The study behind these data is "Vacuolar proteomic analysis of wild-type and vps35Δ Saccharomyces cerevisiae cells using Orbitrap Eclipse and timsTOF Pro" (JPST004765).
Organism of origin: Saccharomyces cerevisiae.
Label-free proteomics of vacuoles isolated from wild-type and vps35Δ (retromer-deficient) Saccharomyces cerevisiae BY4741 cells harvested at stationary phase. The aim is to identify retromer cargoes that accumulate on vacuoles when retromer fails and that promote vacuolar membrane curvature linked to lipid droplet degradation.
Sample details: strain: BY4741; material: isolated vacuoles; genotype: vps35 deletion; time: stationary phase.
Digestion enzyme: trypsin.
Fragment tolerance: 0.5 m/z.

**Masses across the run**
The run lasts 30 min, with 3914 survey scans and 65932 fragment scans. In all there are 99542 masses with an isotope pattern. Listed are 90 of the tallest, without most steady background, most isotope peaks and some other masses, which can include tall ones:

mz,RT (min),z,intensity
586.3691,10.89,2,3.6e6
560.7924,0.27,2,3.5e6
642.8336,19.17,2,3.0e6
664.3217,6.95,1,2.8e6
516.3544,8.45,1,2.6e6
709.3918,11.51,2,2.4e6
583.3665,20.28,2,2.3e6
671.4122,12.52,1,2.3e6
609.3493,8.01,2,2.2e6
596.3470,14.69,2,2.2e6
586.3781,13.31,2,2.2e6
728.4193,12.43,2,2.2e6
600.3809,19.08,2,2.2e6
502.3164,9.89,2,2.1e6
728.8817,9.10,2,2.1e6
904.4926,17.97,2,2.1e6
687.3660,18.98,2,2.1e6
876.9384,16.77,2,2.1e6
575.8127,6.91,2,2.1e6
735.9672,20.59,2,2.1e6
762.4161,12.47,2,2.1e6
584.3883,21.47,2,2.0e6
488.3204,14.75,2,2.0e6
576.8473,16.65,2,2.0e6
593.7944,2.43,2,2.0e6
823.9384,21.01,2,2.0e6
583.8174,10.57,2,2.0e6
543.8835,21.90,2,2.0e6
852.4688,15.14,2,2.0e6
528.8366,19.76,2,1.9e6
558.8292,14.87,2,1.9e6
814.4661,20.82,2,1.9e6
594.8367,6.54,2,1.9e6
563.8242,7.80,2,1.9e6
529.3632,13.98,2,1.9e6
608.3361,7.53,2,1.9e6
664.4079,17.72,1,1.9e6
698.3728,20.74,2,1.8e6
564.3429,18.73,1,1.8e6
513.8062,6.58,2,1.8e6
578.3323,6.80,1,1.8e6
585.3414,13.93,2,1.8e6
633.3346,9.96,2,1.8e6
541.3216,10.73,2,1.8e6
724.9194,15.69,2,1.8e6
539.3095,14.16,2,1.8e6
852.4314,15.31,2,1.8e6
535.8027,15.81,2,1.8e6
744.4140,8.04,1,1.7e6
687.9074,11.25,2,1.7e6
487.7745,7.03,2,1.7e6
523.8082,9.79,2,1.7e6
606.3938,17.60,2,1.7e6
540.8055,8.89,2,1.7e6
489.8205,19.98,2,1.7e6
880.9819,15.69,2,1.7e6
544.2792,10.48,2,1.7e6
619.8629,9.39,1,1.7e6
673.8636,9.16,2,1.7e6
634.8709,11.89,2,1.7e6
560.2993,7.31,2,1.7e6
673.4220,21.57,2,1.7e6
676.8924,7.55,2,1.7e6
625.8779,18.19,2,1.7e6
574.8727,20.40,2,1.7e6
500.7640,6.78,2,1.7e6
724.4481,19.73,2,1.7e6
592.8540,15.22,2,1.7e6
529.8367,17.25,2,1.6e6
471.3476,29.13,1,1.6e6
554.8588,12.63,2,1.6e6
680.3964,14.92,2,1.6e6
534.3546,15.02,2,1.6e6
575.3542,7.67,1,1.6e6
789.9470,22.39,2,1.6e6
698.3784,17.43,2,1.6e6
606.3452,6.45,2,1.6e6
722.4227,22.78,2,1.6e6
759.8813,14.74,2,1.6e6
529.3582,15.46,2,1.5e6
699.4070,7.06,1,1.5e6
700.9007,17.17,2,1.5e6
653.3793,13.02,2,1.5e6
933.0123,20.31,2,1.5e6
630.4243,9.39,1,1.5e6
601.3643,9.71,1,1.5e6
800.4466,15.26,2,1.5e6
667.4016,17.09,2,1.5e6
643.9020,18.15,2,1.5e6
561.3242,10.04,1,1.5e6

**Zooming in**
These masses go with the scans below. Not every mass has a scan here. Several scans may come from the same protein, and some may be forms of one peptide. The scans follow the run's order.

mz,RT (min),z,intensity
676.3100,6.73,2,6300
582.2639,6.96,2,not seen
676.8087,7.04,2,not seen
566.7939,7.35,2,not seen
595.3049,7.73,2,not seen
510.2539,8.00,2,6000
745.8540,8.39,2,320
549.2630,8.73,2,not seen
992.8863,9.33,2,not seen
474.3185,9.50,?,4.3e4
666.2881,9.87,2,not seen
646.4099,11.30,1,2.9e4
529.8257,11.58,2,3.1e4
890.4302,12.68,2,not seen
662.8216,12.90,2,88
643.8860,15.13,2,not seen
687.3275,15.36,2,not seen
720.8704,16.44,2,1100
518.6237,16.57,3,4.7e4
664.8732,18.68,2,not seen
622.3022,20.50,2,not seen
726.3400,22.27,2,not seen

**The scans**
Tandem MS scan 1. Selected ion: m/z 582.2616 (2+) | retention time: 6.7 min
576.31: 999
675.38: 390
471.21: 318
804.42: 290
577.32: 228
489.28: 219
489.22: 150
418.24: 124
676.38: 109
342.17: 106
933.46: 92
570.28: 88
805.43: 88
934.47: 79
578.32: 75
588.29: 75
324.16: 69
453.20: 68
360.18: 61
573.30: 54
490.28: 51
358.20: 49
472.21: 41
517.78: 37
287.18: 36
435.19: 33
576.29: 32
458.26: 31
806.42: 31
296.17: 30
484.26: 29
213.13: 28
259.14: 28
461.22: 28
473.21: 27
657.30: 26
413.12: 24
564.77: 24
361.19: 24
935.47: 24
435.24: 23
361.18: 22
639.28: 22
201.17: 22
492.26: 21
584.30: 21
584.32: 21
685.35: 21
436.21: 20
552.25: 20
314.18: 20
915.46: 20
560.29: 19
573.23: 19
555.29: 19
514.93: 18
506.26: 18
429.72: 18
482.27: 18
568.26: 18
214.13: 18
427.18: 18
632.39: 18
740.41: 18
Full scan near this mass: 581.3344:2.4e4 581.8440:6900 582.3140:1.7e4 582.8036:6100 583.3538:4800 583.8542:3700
Proposed peptide: ETEEVSANER [99%]
Source protein: Sterol 3-beta-glucosyltransferase (ATG26, Q06321)
Ion assignments: [(213.13, "b2-H2O+"), (287.18, "y2-NH3+"), (342.17, "b3-H2O+"), (360.18, "b3+"), (418.24, "y3+"), (461.22, "a4+"), (471.21, "b4-H2O+"), (489.22, "b4+ or y4+"), (517.78, "y9++"), (570.28, "b5-H2O+"), (573.30, "parent-H2O++"), (576.31, "y5+"), (577.32, "y5+ 13C"), (588.29, "b5+"), (675.38, "y6+"), (676.38, "y6+ 13C"), (804.42, "y7+"), (805.43, "y7+ 13C"), (915.46, "y8-H2O+"), (933.46, "y8+")]

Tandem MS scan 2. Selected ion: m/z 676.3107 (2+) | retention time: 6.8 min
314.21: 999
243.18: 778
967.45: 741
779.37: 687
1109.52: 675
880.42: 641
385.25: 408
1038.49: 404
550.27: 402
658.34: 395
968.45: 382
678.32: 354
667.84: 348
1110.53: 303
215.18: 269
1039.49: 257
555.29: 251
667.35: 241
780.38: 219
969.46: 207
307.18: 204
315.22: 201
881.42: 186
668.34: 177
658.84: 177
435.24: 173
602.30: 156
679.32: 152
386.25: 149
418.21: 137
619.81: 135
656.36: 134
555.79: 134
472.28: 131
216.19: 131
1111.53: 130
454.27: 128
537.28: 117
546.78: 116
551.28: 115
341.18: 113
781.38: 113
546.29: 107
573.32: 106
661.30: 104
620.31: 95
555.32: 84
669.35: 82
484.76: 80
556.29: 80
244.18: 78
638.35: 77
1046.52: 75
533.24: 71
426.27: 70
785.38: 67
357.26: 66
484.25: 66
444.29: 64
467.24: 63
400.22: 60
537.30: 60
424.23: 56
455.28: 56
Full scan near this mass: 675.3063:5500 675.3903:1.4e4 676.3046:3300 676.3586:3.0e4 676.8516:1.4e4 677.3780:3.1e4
Proposed peptide: IEAASTTQDQC(cam)K [99%]
Source protein: DNA-directed RNA polymerases I, II, and III subunit RPABC3 (RPB8, P20436)
Ion assignments: [(215.18, "a2+"), (243.18, "b2+"), (307.18, "y2+"), (314.21, "b3+"), (357.26, "a4+"), (385.25, "b4+"), (386.25, "b4+ 13C"), (418.21, "y3-NH3+"), (435.24, "y3+"), (444.29, "a5+"), (454.27, "b5-H2O+"), (472.28, "b5+"), (484.25, "y8++"), (533.24, "y4-NH3+"), (550.27, "y4+"), (551.28, "y4+ 13C"), (555.29, "b6-H2O+ or y10++"), (573.32, "b6+"), (619.81, "y11++"), (656.36, "b7-H2O+"), (661.30, "y5-NH3+"), (667.35, "parent-H2O++"), (678.32, "y5+"), (679.32, "y5+ 13C"), (779.37, "y6+"), (780.38, "y6+ 13C"), (785.38, "b8-NH3+"), (880.42, "y7+"), (881.42, "y7+ 13C"), (967.45, "y8+"), (968.45, "y8+ 13C"), (1038.49, "y9+"), (1039.49, "y9+ 13C"), (1109.52, "y10+"), (1110.53, "y10+ 13C")]

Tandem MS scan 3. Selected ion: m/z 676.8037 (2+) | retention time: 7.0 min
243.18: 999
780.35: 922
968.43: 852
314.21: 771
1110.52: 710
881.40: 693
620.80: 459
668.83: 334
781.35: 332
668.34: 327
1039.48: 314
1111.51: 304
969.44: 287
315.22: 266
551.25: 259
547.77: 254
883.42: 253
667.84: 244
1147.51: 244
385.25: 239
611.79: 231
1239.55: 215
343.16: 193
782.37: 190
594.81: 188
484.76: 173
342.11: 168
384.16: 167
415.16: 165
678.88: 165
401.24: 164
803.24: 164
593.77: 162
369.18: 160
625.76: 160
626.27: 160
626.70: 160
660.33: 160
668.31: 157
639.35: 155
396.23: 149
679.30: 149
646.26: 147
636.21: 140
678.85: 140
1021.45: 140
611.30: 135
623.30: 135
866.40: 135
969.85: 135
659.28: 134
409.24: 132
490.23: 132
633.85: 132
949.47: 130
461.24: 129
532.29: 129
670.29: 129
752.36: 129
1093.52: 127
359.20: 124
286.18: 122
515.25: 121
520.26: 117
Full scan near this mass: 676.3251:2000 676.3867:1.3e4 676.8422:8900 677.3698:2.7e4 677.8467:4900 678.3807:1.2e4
Compared with scan 2, the neutral mass is about 0.99 Da heavier. The peaks in common include scan 2's b2+, b3+ and b4+.
Proposed peptide: IEAASTTQDQ(deam)C(cam)K [60%] or IEAASTTQ(deam)DQC(cam)K [35%]
Source protein: DNA-directed RNA polymerases I, II, and III subunit RPABC3 (RPB8, P20436)
Ion assignments, taking the likeliest candidate: [(243.18, "b2+"), (286.18, "a3+"), (314.21, "b3+"), (385.25, "b4+"), (484.76, "y8++"), (520.26, "y9++"), (551.25, "y4+"), (667.84, "parent-H2O++"), (679.30, "y5+"), (780.35, "y6+"), (781.35, "y6+ 13C"), (881.40, "y7+"), (968.43, "y8+"), (969.44, "y8+ 13C"), (1021.45, "y9-H2O+"), (1039.48, "y9+"), (1093.52, "y10-NH3+"), (1110.52, "y10+"), (1111.51, "y10+ 13C"), (1239.55, "y11+")]

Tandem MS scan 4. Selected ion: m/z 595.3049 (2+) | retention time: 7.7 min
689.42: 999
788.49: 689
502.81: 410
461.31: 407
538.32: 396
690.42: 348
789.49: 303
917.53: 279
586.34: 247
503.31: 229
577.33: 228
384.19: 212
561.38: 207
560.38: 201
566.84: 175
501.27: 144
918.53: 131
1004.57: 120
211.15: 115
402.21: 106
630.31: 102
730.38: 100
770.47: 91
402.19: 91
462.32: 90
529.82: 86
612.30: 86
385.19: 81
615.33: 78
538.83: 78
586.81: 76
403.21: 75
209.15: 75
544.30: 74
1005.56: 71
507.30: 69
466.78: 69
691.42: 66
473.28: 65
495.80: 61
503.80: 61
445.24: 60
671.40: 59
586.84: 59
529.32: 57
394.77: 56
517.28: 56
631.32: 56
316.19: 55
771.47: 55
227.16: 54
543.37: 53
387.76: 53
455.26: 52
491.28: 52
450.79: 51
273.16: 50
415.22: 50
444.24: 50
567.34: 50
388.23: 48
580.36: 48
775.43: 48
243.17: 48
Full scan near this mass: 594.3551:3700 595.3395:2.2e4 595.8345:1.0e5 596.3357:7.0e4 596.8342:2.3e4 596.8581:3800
Proposed peptide: GGASEVEVGEKK [99%]
Source protein: Heat shock protein 60, mitochondrial (HSP60, P19882)
Ion assignments: [(273.16, "b4+"), (384.19, "b5-H2O+"), (394.77, "y7++"), (402.21, "b5+"), (444.24, "y4-NH3+"), (461.31, "y4+"), (462.32, "y4+ 13C"), (473.28, "a6+"), (501.27, "b6+"), (502.81, "y9++"), (538.32, "y10++"), (543.37, "y5-NH3+"), (560.38, "y5+"), (566.84, "y11++"), (586.34, "parent-H2O++"), (612.30, "b7-H2O+"), (630.31, "b7+"), (631.32, "b7+ 13C"), (671.40, "y6-H2O+"), (689.42, "y6+"), (690.42, "y6+ 13C"), (770.47, "y7-H2O+"), (788.49, "y7+"), (789.49, "y7+ 13C"), (917.53, "y8+"), (918.53, "y8+ 13C"), (1004.57, "y9+"), (1005.56, "y9+ 13C")]

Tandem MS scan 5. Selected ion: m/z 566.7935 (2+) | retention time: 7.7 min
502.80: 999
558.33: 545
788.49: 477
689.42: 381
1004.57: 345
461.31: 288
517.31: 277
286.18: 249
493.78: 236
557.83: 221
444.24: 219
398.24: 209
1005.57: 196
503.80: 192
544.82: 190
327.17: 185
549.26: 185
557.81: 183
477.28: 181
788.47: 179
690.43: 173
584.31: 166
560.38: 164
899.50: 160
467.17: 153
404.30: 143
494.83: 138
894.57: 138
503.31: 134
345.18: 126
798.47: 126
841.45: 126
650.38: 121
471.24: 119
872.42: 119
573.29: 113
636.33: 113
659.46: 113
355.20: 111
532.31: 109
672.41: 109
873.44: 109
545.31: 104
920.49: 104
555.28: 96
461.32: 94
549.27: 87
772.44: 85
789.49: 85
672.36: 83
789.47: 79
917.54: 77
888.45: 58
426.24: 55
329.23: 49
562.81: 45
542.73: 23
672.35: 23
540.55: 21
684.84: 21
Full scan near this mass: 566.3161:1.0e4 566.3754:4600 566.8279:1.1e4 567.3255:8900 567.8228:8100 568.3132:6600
Relative to scan 4, this peptide measures about 57.02 Da lighter. Shared peaks include scan 4's y4+, y5+, y6+, y7+, y8+, y9+ and y9++. Moved by the same mass: that scan's b5+ to 345.18 (b4+ here), b6+ to 444.24 (b5+ here), b7+ to 573.29 (b6+ here).
Proposed peptide: GASEVEVGEKK [99%]
Source protein: Heat shock protein 60, mitochondrial (HSP60, P19882)
Ion assignments: [(327.17, "b4-H2O+"), (345.18, "b4+"), (404.30, "y3+"), (426.24, "b5-H2O+"), (444.24, "b5+"), (461.31, "y4+"), (502.80, "y9++"), (545.31, "a6+"), (555.28, "b6-H2O+"), (557.83, "parent-H2O++"), (560.38, "y5+"), (573.29, "b6+"), (672.36, "b7+"), (689.42, "y6+"), (690.43, "y6+ 13C"), (788.49, "y7+"), (789.47, "y7+ 13C"), (899.50, "y8-H2O+"), (917.54, "y8+"), (1004.57, "y9+"), (1005.57, "y9+ 13C")]

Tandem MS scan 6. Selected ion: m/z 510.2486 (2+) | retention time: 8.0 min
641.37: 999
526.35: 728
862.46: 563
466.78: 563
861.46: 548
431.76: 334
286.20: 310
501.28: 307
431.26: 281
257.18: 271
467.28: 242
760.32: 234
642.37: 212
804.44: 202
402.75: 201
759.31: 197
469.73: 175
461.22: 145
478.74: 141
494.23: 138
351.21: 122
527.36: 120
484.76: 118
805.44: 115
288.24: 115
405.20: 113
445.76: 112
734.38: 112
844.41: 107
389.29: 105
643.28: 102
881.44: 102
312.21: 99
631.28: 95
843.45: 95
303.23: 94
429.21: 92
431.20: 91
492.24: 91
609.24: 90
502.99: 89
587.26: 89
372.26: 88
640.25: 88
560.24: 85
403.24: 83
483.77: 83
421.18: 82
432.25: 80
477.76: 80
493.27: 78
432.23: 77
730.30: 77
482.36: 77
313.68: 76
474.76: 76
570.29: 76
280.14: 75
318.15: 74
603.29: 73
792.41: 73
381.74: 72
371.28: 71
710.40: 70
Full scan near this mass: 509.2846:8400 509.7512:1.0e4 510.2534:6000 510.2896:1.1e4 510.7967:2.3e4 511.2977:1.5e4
Proposed peptide: SAGYDHTIR [99%]
Source protein: Target of rapamycin complex subunit LST8 (LST8, P41318)
Ion assignments: [(288.24, "y2+"), (371.28, "y3-H2O+"), (372.26, "y3-NH3+"), (389.29, "y3+"), (402.75, "y6++"), (431.26, "y7++"), (466.78, "y8++"), (494.23, "b5+"), (501.28, "parent-H2O++"), (526.35, "y4+"), (527.36, "y4+ 13C"), (603.29, "a6+"), (631.28, "b6+"), (641.37, "y5+"), (642.37, "y5+ 13C"), (804.44, "y6+"), (805.44, "y6+ 13C"), (843.45, "y7-H2O+"), (844.41, "y7-NH3+"), (861.46, "y7+")]

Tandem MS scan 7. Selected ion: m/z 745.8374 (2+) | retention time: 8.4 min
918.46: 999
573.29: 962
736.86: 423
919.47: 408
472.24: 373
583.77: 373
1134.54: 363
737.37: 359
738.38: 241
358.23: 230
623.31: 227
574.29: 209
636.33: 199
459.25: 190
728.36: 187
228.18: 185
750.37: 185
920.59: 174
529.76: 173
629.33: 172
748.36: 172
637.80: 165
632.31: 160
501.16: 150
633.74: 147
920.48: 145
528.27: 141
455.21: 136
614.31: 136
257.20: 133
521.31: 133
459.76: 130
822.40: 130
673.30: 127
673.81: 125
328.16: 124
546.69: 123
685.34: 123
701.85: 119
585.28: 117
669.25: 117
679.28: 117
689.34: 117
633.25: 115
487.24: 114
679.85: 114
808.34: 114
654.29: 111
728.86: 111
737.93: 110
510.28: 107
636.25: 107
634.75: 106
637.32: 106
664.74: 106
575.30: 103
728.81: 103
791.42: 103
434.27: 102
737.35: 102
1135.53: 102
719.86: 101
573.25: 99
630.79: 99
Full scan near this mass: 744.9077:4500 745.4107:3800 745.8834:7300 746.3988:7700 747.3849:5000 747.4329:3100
Proposed peptide: NLEDTPANDSSATR [99%]
Source protein: DNA-directed RNA polymerases I, II, and III subunit RPABC3 (RPB8, P20436)
Ion assignments: [(228.18, "b2+"), (434.27, "y4+"), (455.21, "b4-NH3+"), (459.76, "y9++"), (472.24, "b4+"), (510.28, "y10++"), (521.31, "y5+"), (573.29, "b5+"), (574.29, "b5+ 13C"), (632.31, "y12++"), (636.33, "y6+"), (637.32, "y6+ 13C"), (736.86, "parent-H2O++"), (750.37, "y7+"), (918.46, "y9+"), (919.47, "y9+ 13C"), (1134.54, "y11+"), (1135.53, "y11+ 13C")]

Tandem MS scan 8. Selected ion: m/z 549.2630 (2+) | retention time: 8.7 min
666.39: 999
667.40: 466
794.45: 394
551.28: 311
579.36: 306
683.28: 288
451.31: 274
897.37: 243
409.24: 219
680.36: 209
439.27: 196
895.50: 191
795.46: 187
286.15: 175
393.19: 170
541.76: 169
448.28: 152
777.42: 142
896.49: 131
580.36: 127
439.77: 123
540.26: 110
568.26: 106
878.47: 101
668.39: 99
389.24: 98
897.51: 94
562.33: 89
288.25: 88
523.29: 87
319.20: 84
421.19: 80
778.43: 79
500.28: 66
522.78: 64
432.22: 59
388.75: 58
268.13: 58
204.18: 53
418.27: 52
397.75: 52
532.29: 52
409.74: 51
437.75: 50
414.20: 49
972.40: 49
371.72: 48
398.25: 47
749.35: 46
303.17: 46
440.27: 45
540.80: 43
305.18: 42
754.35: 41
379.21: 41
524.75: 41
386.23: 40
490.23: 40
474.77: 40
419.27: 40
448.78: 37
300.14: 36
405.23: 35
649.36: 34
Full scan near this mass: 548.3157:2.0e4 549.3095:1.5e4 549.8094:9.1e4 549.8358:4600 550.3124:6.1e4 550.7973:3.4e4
Proposed peptide: DSTQSQYIR [98%]
Source protein: Trafficking protein particle complex III-specific subunit 85 (TRS85, P46944)
Ion assignments: [(286.15, "b3-H2O+"), (288.25, "y2+"), (397.75, "y6++"), (414.20, "b4-H2O+"), (432.22, "b4+"), (439.27, "y7-H2O++"), (448.28, "y7++"), (451.31, "y3+"), (540.26, "parent-H2O++"), (562.33, "y4-NH3+"), (579.36, "y4+"), (580.36, "y4+ 13C"), (649.36, "y5-NH3+"), (666.39, "y5+"), (667.40, "y5+ 13C"), (777.42, "y6-NH3+"), (778.43, "y6-NH3+ 13C"), (794.45, "y6+"), (795.46, "y6+ 13C"), (878.47, "y7-NH3+"), (895.50, "y7+"), (896.49, "y7+ 13C")]

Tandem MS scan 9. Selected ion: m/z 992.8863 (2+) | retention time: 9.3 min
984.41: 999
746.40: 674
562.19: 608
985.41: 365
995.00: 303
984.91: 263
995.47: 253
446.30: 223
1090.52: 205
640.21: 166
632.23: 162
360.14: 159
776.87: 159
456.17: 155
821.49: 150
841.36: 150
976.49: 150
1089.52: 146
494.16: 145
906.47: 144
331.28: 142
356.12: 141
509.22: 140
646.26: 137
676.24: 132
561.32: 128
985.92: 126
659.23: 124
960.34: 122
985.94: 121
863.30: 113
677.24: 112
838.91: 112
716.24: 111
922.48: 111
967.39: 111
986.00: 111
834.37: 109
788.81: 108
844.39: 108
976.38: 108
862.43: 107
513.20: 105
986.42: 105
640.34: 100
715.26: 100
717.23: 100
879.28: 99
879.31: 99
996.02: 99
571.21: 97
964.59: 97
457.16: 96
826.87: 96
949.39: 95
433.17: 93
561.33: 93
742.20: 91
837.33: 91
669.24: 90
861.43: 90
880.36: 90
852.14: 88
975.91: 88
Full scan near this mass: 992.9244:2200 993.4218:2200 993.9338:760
Proposed peptide: SDDDENGYNNDNADDLAK [99%]
Source protein: Sterol 3-beta-glucosyltransferase (ATG26, Q06321)
Ion assignments: [(331.28, "y3+"), (433.17, "b4+"), (446.30, "y4+"), (561.32, "y5+"), (562.19, "b5+"), (632.23, "y6+"), (659.23, "b6-NH3+"), (676.24, "b6+"), (715.26, "b7-H2O+"), (716.24, "b7-NH3+"), (746.40, "y7+"), (776.87, "y14++"), (834.37, "y15++"), (844.39, "y8-NH3+"), (861.43, "y8+"), (879.28, "b8-NH3+"), (949.39, "y17++"), (1089.52, "y10+")]

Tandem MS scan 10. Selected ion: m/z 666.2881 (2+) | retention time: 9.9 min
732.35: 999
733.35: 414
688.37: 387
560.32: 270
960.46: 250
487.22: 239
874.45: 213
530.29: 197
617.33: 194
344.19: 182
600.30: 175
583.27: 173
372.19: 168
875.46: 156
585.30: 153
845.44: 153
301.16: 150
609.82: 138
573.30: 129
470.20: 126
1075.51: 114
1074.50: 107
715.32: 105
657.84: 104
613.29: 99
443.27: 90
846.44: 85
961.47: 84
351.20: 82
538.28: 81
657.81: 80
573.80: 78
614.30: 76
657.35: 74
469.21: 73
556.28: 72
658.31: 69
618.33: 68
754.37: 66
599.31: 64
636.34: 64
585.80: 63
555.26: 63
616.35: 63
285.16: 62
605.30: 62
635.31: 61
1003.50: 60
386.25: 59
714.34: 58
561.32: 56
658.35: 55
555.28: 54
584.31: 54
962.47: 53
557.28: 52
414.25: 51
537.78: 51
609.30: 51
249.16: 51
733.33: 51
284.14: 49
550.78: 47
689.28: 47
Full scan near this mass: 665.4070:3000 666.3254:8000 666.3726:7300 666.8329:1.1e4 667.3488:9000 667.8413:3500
Proposed peptide: DAANDIDSSVHST [99%]
Source protein: Sterol 3-beta-glucosyltransferase (ATG26, Q06321)
Ion assignments: [(344.19, "y3+"), (372.19, "b4+"), (443.27, "y4+"), (469.21, "b5-H2O+"), (470.20, "b5-NH3+"), (487.22, "b5+"), (530.29, "y5+"), (537.78, "y10++"), (573.30, "y11++"), (583.27, "b6-NH3+"), (584.31, "b6-NH3+ 13C"), (599.31, "y6-H2O+"), (600.30, "b6+"), (617.33, "y6+"), (618.33, "y6+ 13C"), (657.35, "parent-H2O++"), (714.34, "y7-H2O+"), (715.32, "b7+"), (732.35, "y7+"), (733.33, "y7+ 13C"), (845.44, "y8+"), (846.44, "y8+ 13C"), (960.46, "y9+"), (961.47, "y9+ 13C"), (1074.50, "y10+")]

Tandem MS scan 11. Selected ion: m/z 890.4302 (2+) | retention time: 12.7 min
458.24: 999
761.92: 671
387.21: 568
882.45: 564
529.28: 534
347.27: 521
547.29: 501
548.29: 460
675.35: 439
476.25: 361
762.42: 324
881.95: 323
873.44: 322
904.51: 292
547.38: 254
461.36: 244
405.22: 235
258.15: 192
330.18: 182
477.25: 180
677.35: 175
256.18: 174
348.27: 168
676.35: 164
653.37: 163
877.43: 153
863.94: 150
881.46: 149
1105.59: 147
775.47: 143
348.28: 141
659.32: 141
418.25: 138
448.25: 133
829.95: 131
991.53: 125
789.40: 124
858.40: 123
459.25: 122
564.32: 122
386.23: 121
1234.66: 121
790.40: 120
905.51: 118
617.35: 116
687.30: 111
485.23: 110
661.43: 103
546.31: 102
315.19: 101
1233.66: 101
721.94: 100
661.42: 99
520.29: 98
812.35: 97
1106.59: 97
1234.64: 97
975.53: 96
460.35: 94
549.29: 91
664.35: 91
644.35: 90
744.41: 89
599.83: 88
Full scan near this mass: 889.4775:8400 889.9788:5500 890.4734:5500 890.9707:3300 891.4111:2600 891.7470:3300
Proposed peptide: EQFAAQNSENNSISLK [99%]
Source protein: Sterol 3-beta-glucosyltransferase (ATG26, Q06321)
Ion assignments: [(258.15, "b2+"), (347.27, "y3+"), (387.21, "b3-H2O+"), (405.22, "b3+"), (448.25, "a4+"), (458.24, "b4-H2O+"), (460.35, "y4+"), (476.25, "b4+"), (529.28, "b5-H2O+"), (547.29, "b5+ or y5+"), (617.35, "y11++"), (661.43, "y6+"), (675.35, "b6+"), (676.35, "b6+ 13C"), (761.92, "y14++"), (775.47, "y7+"), (789.40, "b7+"), (858.40, "b8-H2O+"), (881.46, "parent-H2O++"), (904.51, "y8+"), (905.51, "y8+ 13C"), (991.53, "y9+"), (1105.59, "y10+"), (1106.59, "y10+ 13C"), (1233.66, "y11+"), (1234.64, "y11+ 13C")]

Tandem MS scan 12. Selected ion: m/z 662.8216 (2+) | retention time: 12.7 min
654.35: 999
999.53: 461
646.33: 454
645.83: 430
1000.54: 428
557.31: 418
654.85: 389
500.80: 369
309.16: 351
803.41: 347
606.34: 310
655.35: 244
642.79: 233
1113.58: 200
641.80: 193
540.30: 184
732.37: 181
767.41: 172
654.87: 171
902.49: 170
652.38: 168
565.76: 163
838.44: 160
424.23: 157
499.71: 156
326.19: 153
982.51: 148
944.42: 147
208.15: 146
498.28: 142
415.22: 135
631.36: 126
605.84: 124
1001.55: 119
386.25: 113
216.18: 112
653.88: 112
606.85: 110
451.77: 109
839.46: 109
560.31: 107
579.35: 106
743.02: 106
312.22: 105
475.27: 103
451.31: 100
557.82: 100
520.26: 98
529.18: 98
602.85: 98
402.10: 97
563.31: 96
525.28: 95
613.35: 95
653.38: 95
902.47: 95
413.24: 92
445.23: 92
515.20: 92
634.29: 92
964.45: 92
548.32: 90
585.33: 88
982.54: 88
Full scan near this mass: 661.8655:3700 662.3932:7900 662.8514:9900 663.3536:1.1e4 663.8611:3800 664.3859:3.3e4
Proposed peptide: NPNPVASFEGHR [99%]
Source protein: Target of rapamycin complex subunit LST8 (LST8, P41318)
Ion assignments: [(309.16, "b3-NH3+"), (312.22, "y2+"), (326.19, "b3+"), (451.77, "y8++"), (498.28, "y4+"), (557.31, "y10++"), (605.84, "y11++"), (652.38, "a7+"), (653.88, "parent-H2O++"), (732.37, "y6+"), (803.41, "y7+"), (902.49, "y8+"), (982.51, "y9-NH3+"), (999.53, "y9+"), (1113.58, "y10+")]

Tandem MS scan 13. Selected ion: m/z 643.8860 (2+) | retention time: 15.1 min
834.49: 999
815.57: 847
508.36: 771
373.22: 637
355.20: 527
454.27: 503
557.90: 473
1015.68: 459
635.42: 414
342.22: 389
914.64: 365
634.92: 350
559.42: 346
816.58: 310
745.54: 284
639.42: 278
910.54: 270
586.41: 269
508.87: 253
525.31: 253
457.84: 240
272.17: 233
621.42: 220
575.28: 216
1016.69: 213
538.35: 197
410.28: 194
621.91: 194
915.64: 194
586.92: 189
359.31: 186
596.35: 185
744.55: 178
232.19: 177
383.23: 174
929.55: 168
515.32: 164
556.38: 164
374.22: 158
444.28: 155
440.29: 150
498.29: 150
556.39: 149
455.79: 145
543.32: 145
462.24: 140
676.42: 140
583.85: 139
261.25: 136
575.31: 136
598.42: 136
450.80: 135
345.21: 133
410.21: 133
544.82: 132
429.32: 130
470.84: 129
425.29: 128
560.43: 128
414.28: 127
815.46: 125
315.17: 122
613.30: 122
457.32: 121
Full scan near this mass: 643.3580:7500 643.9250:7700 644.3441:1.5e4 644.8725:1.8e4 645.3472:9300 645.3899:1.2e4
Proposed peptide: DGVTVAK(cam)SIVLK [85%]
Source protein: Heat shock protein 60, mitochondrial (HSP60, P19882)
Ion assignments: [(272.17, "b3+"), (345.21, "a4+"), (355.20, "b4-H2O+"), (359.31, "y3+"), (373.22, "b4+"), (374.22, "b4+ 13C"), (444.28, "a5+"), (454.27, "b5-H2O+"), (457.84, "y8++"), (508.36, "y9++"), (525.31, "b6-H2O+"), (543.32, "b6+"), (557.90, "y10++"), (559.42, "y5+"), (560.43, "y5+ 13C"), (586.41, "y11++"), (634.92, "parent-H2O++"), (744.55, "y6+"), (815.46, "b8+"), (815.57, "y7+"), (816.58, "y7+ 13C"), (910.54, "b9-H2O+"), (914.64, "y8+"), (915.64, "y8+ 13C"), (1015.68, "y9+"), (1016.69, "y9+ 13C")]

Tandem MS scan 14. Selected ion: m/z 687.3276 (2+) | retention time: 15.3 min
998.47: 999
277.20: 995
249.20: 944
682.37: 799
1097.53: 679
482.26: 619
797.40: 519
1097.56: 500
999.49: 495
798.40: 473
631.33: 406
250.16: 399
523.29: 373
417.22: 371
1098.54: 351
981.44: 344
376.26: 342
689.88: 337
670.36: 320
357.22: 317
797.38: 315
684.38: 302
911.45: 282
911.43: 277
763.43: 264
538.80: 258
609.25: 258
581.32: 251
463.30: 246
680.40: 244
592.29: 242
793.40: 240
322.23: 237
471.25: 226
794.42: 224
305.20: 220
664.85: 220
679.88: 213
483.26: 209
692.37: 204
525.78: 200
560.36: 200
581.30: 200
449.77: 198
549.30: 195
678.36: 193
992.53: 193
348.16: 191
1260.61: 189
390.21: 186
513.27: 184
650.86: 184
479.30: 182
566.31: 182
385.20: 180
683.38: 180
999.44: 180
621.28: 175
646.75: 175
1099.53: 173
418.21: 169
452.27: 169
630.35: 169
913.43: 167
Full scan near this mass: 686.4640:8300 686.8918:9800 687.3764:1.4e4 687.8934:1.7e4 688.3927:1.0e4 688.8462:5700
Proposed peptide: IYVSNDTVC(cam)FR [99%]
Source protein: Sterol 3-beta-glucosyltransferase (ATG26, Q06321)
Ion assignments: [(249.20, "a2+"), (277.20, "b2+"), (305.20, "y2-NH3+"), (322.23, "y2+"), (376.26, "b3+"), (463.30, "b4+"), (482.26, "y3+"), (483.26, "y3+ 13C"), (549.30, "y9++ or a5+"), (560.36, "b5-NH3+"), (581.32, "y4+"), (678.36, "parent-H2O++"), (682.37, "y5+"), (683.38, "y5+ 13C"), (692.37, "b6+"), (793.40, "b7+"), (797.40, "y6+"), (911.45, "y7+"), (998.47, "y8+"), (999.44, "y8+ 13C"), (1097.53, "y9+"), (1260.61, "y10+")]

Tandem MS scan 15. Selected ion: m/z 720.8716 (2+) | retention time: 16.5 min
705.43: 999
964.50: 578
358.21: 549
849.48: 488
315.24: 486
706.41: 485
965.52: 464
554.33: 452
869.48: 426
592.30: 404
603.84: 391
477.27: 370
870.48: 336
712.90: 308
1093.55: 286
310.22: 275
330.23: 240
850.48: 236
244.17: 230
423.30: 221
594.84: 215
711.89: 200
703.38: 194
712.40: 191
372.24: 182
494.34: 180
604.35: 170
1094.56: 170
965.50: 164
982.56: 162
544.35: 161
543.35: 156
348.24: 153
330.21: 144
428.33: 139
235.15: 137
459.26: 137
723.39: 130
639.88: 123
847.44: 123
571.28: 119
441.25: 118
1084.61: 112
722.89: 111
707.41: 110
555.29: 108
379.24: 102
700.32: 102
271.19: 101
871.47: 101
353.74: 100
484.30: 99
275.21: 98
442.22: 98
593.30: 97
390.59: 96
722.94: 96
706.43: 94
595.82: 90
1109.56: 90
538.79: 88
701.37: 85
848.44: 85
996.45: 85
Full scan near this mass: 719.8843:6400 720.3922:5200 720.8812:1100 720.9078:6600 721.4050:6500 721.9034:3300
Proposed peptide: SGVNTLYYDIPAK [99%]
Source protein: Sterol 3-beta-glucosyltransferase (ATG26, Q06321)
Ion assignments: [(244.17, "b3+"), (315.24, "y3+"), (330.23, "a4+"), (353.74, "y6++"), (358.21, "b4+"), (428.33, "y4+"), (441.25, "b5-H2O+"), (459.26, "b5+"), (543.35, "y5+"), (544.35, "a6+"), (554.33, "b6-H2O+"), (706.41, "y6+"), (711.89, "parent-H2O++"), (869.48, "y7+"), (982.56, "y8+"), (996.45, "b9-NH3+"), (1109.56, "b10-NH3+")]

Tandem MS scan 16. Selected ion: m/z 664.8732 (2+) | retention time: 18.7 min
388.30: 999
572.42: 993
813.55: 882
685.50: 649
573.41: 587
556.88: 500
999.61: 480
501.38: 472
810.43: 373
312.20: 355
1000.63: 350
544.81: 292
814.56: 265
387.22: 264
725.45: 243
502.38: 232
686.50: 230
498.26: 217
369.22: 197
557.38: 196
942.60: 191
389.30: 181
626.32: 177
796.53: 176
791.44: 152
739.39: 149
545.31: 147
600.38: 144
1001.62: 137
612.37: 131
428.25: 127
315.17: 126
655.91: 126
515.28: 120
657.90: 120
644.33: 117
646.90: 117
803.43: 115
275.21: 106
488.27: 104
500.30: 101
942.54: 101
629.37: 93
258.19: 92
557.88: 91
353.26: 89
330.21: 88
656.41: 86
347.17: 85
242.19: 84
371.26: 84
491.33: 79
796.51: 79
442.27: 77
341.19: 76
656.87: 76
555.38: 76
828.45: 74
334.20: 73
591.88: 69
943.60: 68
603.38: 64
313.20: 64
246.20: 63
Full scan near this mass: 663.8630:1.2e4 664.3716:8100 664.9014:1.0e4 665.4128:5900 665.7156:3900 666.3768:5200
Proposed peptide: ESLGEQLAILQK [99%]
Source protein: Sterol 3-beta-glucosyltransferase (ATG26, Q06321)
Ion assignments: [(258.19, "y2-NH3+"), (275.21, "y2+"), (312.20, "b3-H2O+"), (330.21, "b3+"), (369.22, "b4-H2O+"), (371.26, "y3-NH3+"), (387.22, "b4+"), (388.30, "y3+"), (389.30, "y3+ 13C"), (488.27, "a5+"), (491.33, "y9-H2O++"), (498.26, "b5-H2O+"), (500.30, "y9++"), (501.38, "y4+"), (555.38, "y5-NH3+"), (556.88, "y10++"), (572.42, "y5+"), (600.38, "y11++"), (626.32, "b6-H2O+"), (644.33, "b6+"), (655.91, "parent-H2O++"), (685.50, "y6+"), (686.50, "y6+ 13C"), (739.39, "b7-H2O+"), (796.53, "y7-NH3+"), (810.43, "b8-H2O+"), (813.55, "y7+"), (814.56, "y7+ 13C"), (828.45, "b8+"), (942.60, "y8+"), (943.60, "y8+ 13C"), (999.61, "y9+"), (1000.63, "y9+ 13C")]

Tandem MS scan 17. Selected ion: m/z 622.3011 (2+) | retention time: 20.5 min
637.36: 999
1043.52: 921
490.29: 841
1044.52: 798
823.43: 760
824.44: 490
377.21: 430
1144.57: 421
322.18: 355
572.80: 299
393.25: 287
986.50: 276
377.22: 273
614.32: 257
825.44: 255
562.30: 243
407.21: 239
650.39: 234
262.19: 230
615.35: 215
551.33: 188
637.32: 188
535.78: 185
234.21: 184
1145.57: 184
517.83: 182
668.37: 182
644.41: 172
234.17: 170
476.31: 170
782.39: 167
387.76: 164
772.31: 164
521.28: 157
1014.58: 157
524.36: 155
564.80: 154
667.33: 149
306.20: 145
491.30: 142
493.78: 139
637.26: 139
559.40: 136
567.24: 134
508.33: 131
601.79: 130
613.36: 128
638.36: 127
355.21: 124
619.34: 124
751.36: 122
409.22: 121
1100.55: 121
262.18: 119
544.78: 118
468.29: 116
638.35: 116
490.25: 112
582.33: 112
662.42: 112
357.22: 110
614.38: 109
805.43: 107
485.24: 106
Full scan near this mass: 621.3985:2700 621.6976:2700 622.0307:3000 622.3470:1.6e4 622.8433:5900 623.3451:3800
Proposed peptide: VTGYWFLDDK [99%]
Source protein: Sterol 3-beta-glucosyltransferase (ATG26, Q06321)
Ion assignments: [(262.19, "y2+"), (377.21, "y3+"), (393.25, "a4+"), (490.29, "y4+"), (491.30, "y4+ 13C"), (493.78, "y7++"), (572.80, "y9++"), (613.36, "parent-H2O++"), (619.34, "y5-H2O+"), (637.36, "y5+"), (638.35, "y5+ 13C"), (805.43, "y6-H2O+"), (823.43, "y6+"), (824.44, "y6+ 13C"), (986.50, "y7+"), (1043.52, "y8+"), (1144.57, "y9+"), (1145.57, "y9+ 13C")]

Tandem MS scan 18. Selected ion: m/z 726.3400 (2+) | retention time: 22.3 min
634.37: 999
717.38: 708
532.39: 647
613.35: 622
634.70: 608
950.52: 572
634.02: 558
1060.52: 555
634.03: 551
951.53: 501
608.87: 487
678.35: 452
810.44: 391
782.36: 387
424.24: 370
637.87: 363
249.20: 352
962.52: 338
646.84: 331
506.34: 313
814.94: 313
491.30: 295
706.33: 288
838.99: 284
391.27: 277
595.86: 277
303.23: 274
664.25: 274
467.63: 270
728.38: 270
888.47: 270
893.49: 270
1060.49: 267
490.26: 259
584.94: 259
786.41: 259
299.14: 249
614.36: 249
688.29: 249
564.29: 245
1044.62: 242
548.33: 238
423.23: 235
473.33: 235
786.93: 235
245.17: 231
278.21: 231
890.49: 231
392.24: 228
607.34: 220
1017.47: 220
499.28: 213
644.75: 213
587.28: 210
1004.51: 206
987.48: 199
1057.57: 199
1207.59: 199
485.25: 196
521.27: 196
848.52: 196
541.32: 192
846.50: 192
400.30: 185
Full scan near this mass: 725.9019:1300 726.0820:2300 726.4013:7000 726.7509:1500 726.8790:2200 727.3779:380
Proposed peptide: PFFGDQFFYAGR [45%]
Source protein: Sterol 3-beta-glucosyltransferase (ATG26, Q06321), if the peptide is right
Ion assignments: [(245.17, "b2+"), (303.23, "y3+"), (564.29, "b5+"), (613.35, "y5+"), (614.36, "y5+ 13C"), (717.38, "parent-H2O++"), (888.47, "y7+"), (1060.52, "y9+"), (1207.59, "y10+")]

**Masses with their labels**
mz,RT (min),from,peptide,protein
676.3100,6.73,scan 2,IEAASTTQDQC(cam)K,RPB8
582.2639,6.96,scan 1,ETEEVSANER,ATG26
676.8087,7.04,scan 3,IEAASTTQDQ(deam)C(cam)K (site uncertain),RPB8
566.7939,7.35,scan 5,GASEVEVGEKK,HSP60
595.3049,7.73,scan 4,GGASEVEVGEKK,HSP60
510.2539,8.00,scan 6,SAGYDHTIR,LST8
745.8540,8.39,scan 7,NLEDTPANDSSATR,RPB8
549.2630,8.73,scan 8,DSTQSQYIR,TRS85
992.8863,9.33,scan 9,SDDDENGYNNDNADDLAK,ATG26
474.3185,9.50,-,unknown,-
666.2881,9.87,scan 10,DAANDIDSSVHST,ATG26
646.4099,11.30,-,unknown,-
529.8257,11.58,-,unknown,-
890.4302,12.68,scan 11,EQFAAQNSENNSISLK,ATG26
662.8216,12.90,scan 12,NPNPVASFEGHR,LST8
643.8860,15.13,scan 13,DGVTVAK(cam)SIVLK,HSP60
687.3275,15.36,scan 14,IYVSNDTVC(cam)FR,ATG26
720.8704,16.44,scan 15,SGVNTLYYDIPAK,ATG26
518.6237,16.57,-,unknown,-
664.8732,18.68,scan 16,ESLGEQLAILQK,ATG26
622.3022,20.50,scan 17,VTGYWFLDDK,ATG26
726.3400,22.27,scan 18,PFFGDQFFYAGR (only a guess),"ATG26, if the peptide is right"

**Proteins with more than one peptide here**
- Scans 1, 9, 10, 11, 14, 15, 16 and 17: 8 peptides of Sterol 3-beta-glucosyltransferase (ATG26, Q06321). These scans cover residues 76-93, 334-349, 400-424, 498-510, 562-571, 602-612 and 959-968 of its 1198 residues. Scan 18 may belong here too.
- Scans 2, 3 and 7: 2 peptides of DNA-directed RNA polymerases I, II, and III subunit RPABC3 (RPB8, P20436). These scans cover residues 26-37 and 64-77 of its 146 residues.
- Scans 4, 5 and 13: 3 peptides of Heat shock protein 60, mitochondrial (HSP60, P19882). These scans cover residues 73-84 and 404-415 of its 572 residues.
- Scans 6 and 12: 2 peptides of Target of rapamycin complex subunit LST8 (LST8, P41318). These scans cover residues 7-15 and 64-75 of its 303 residues.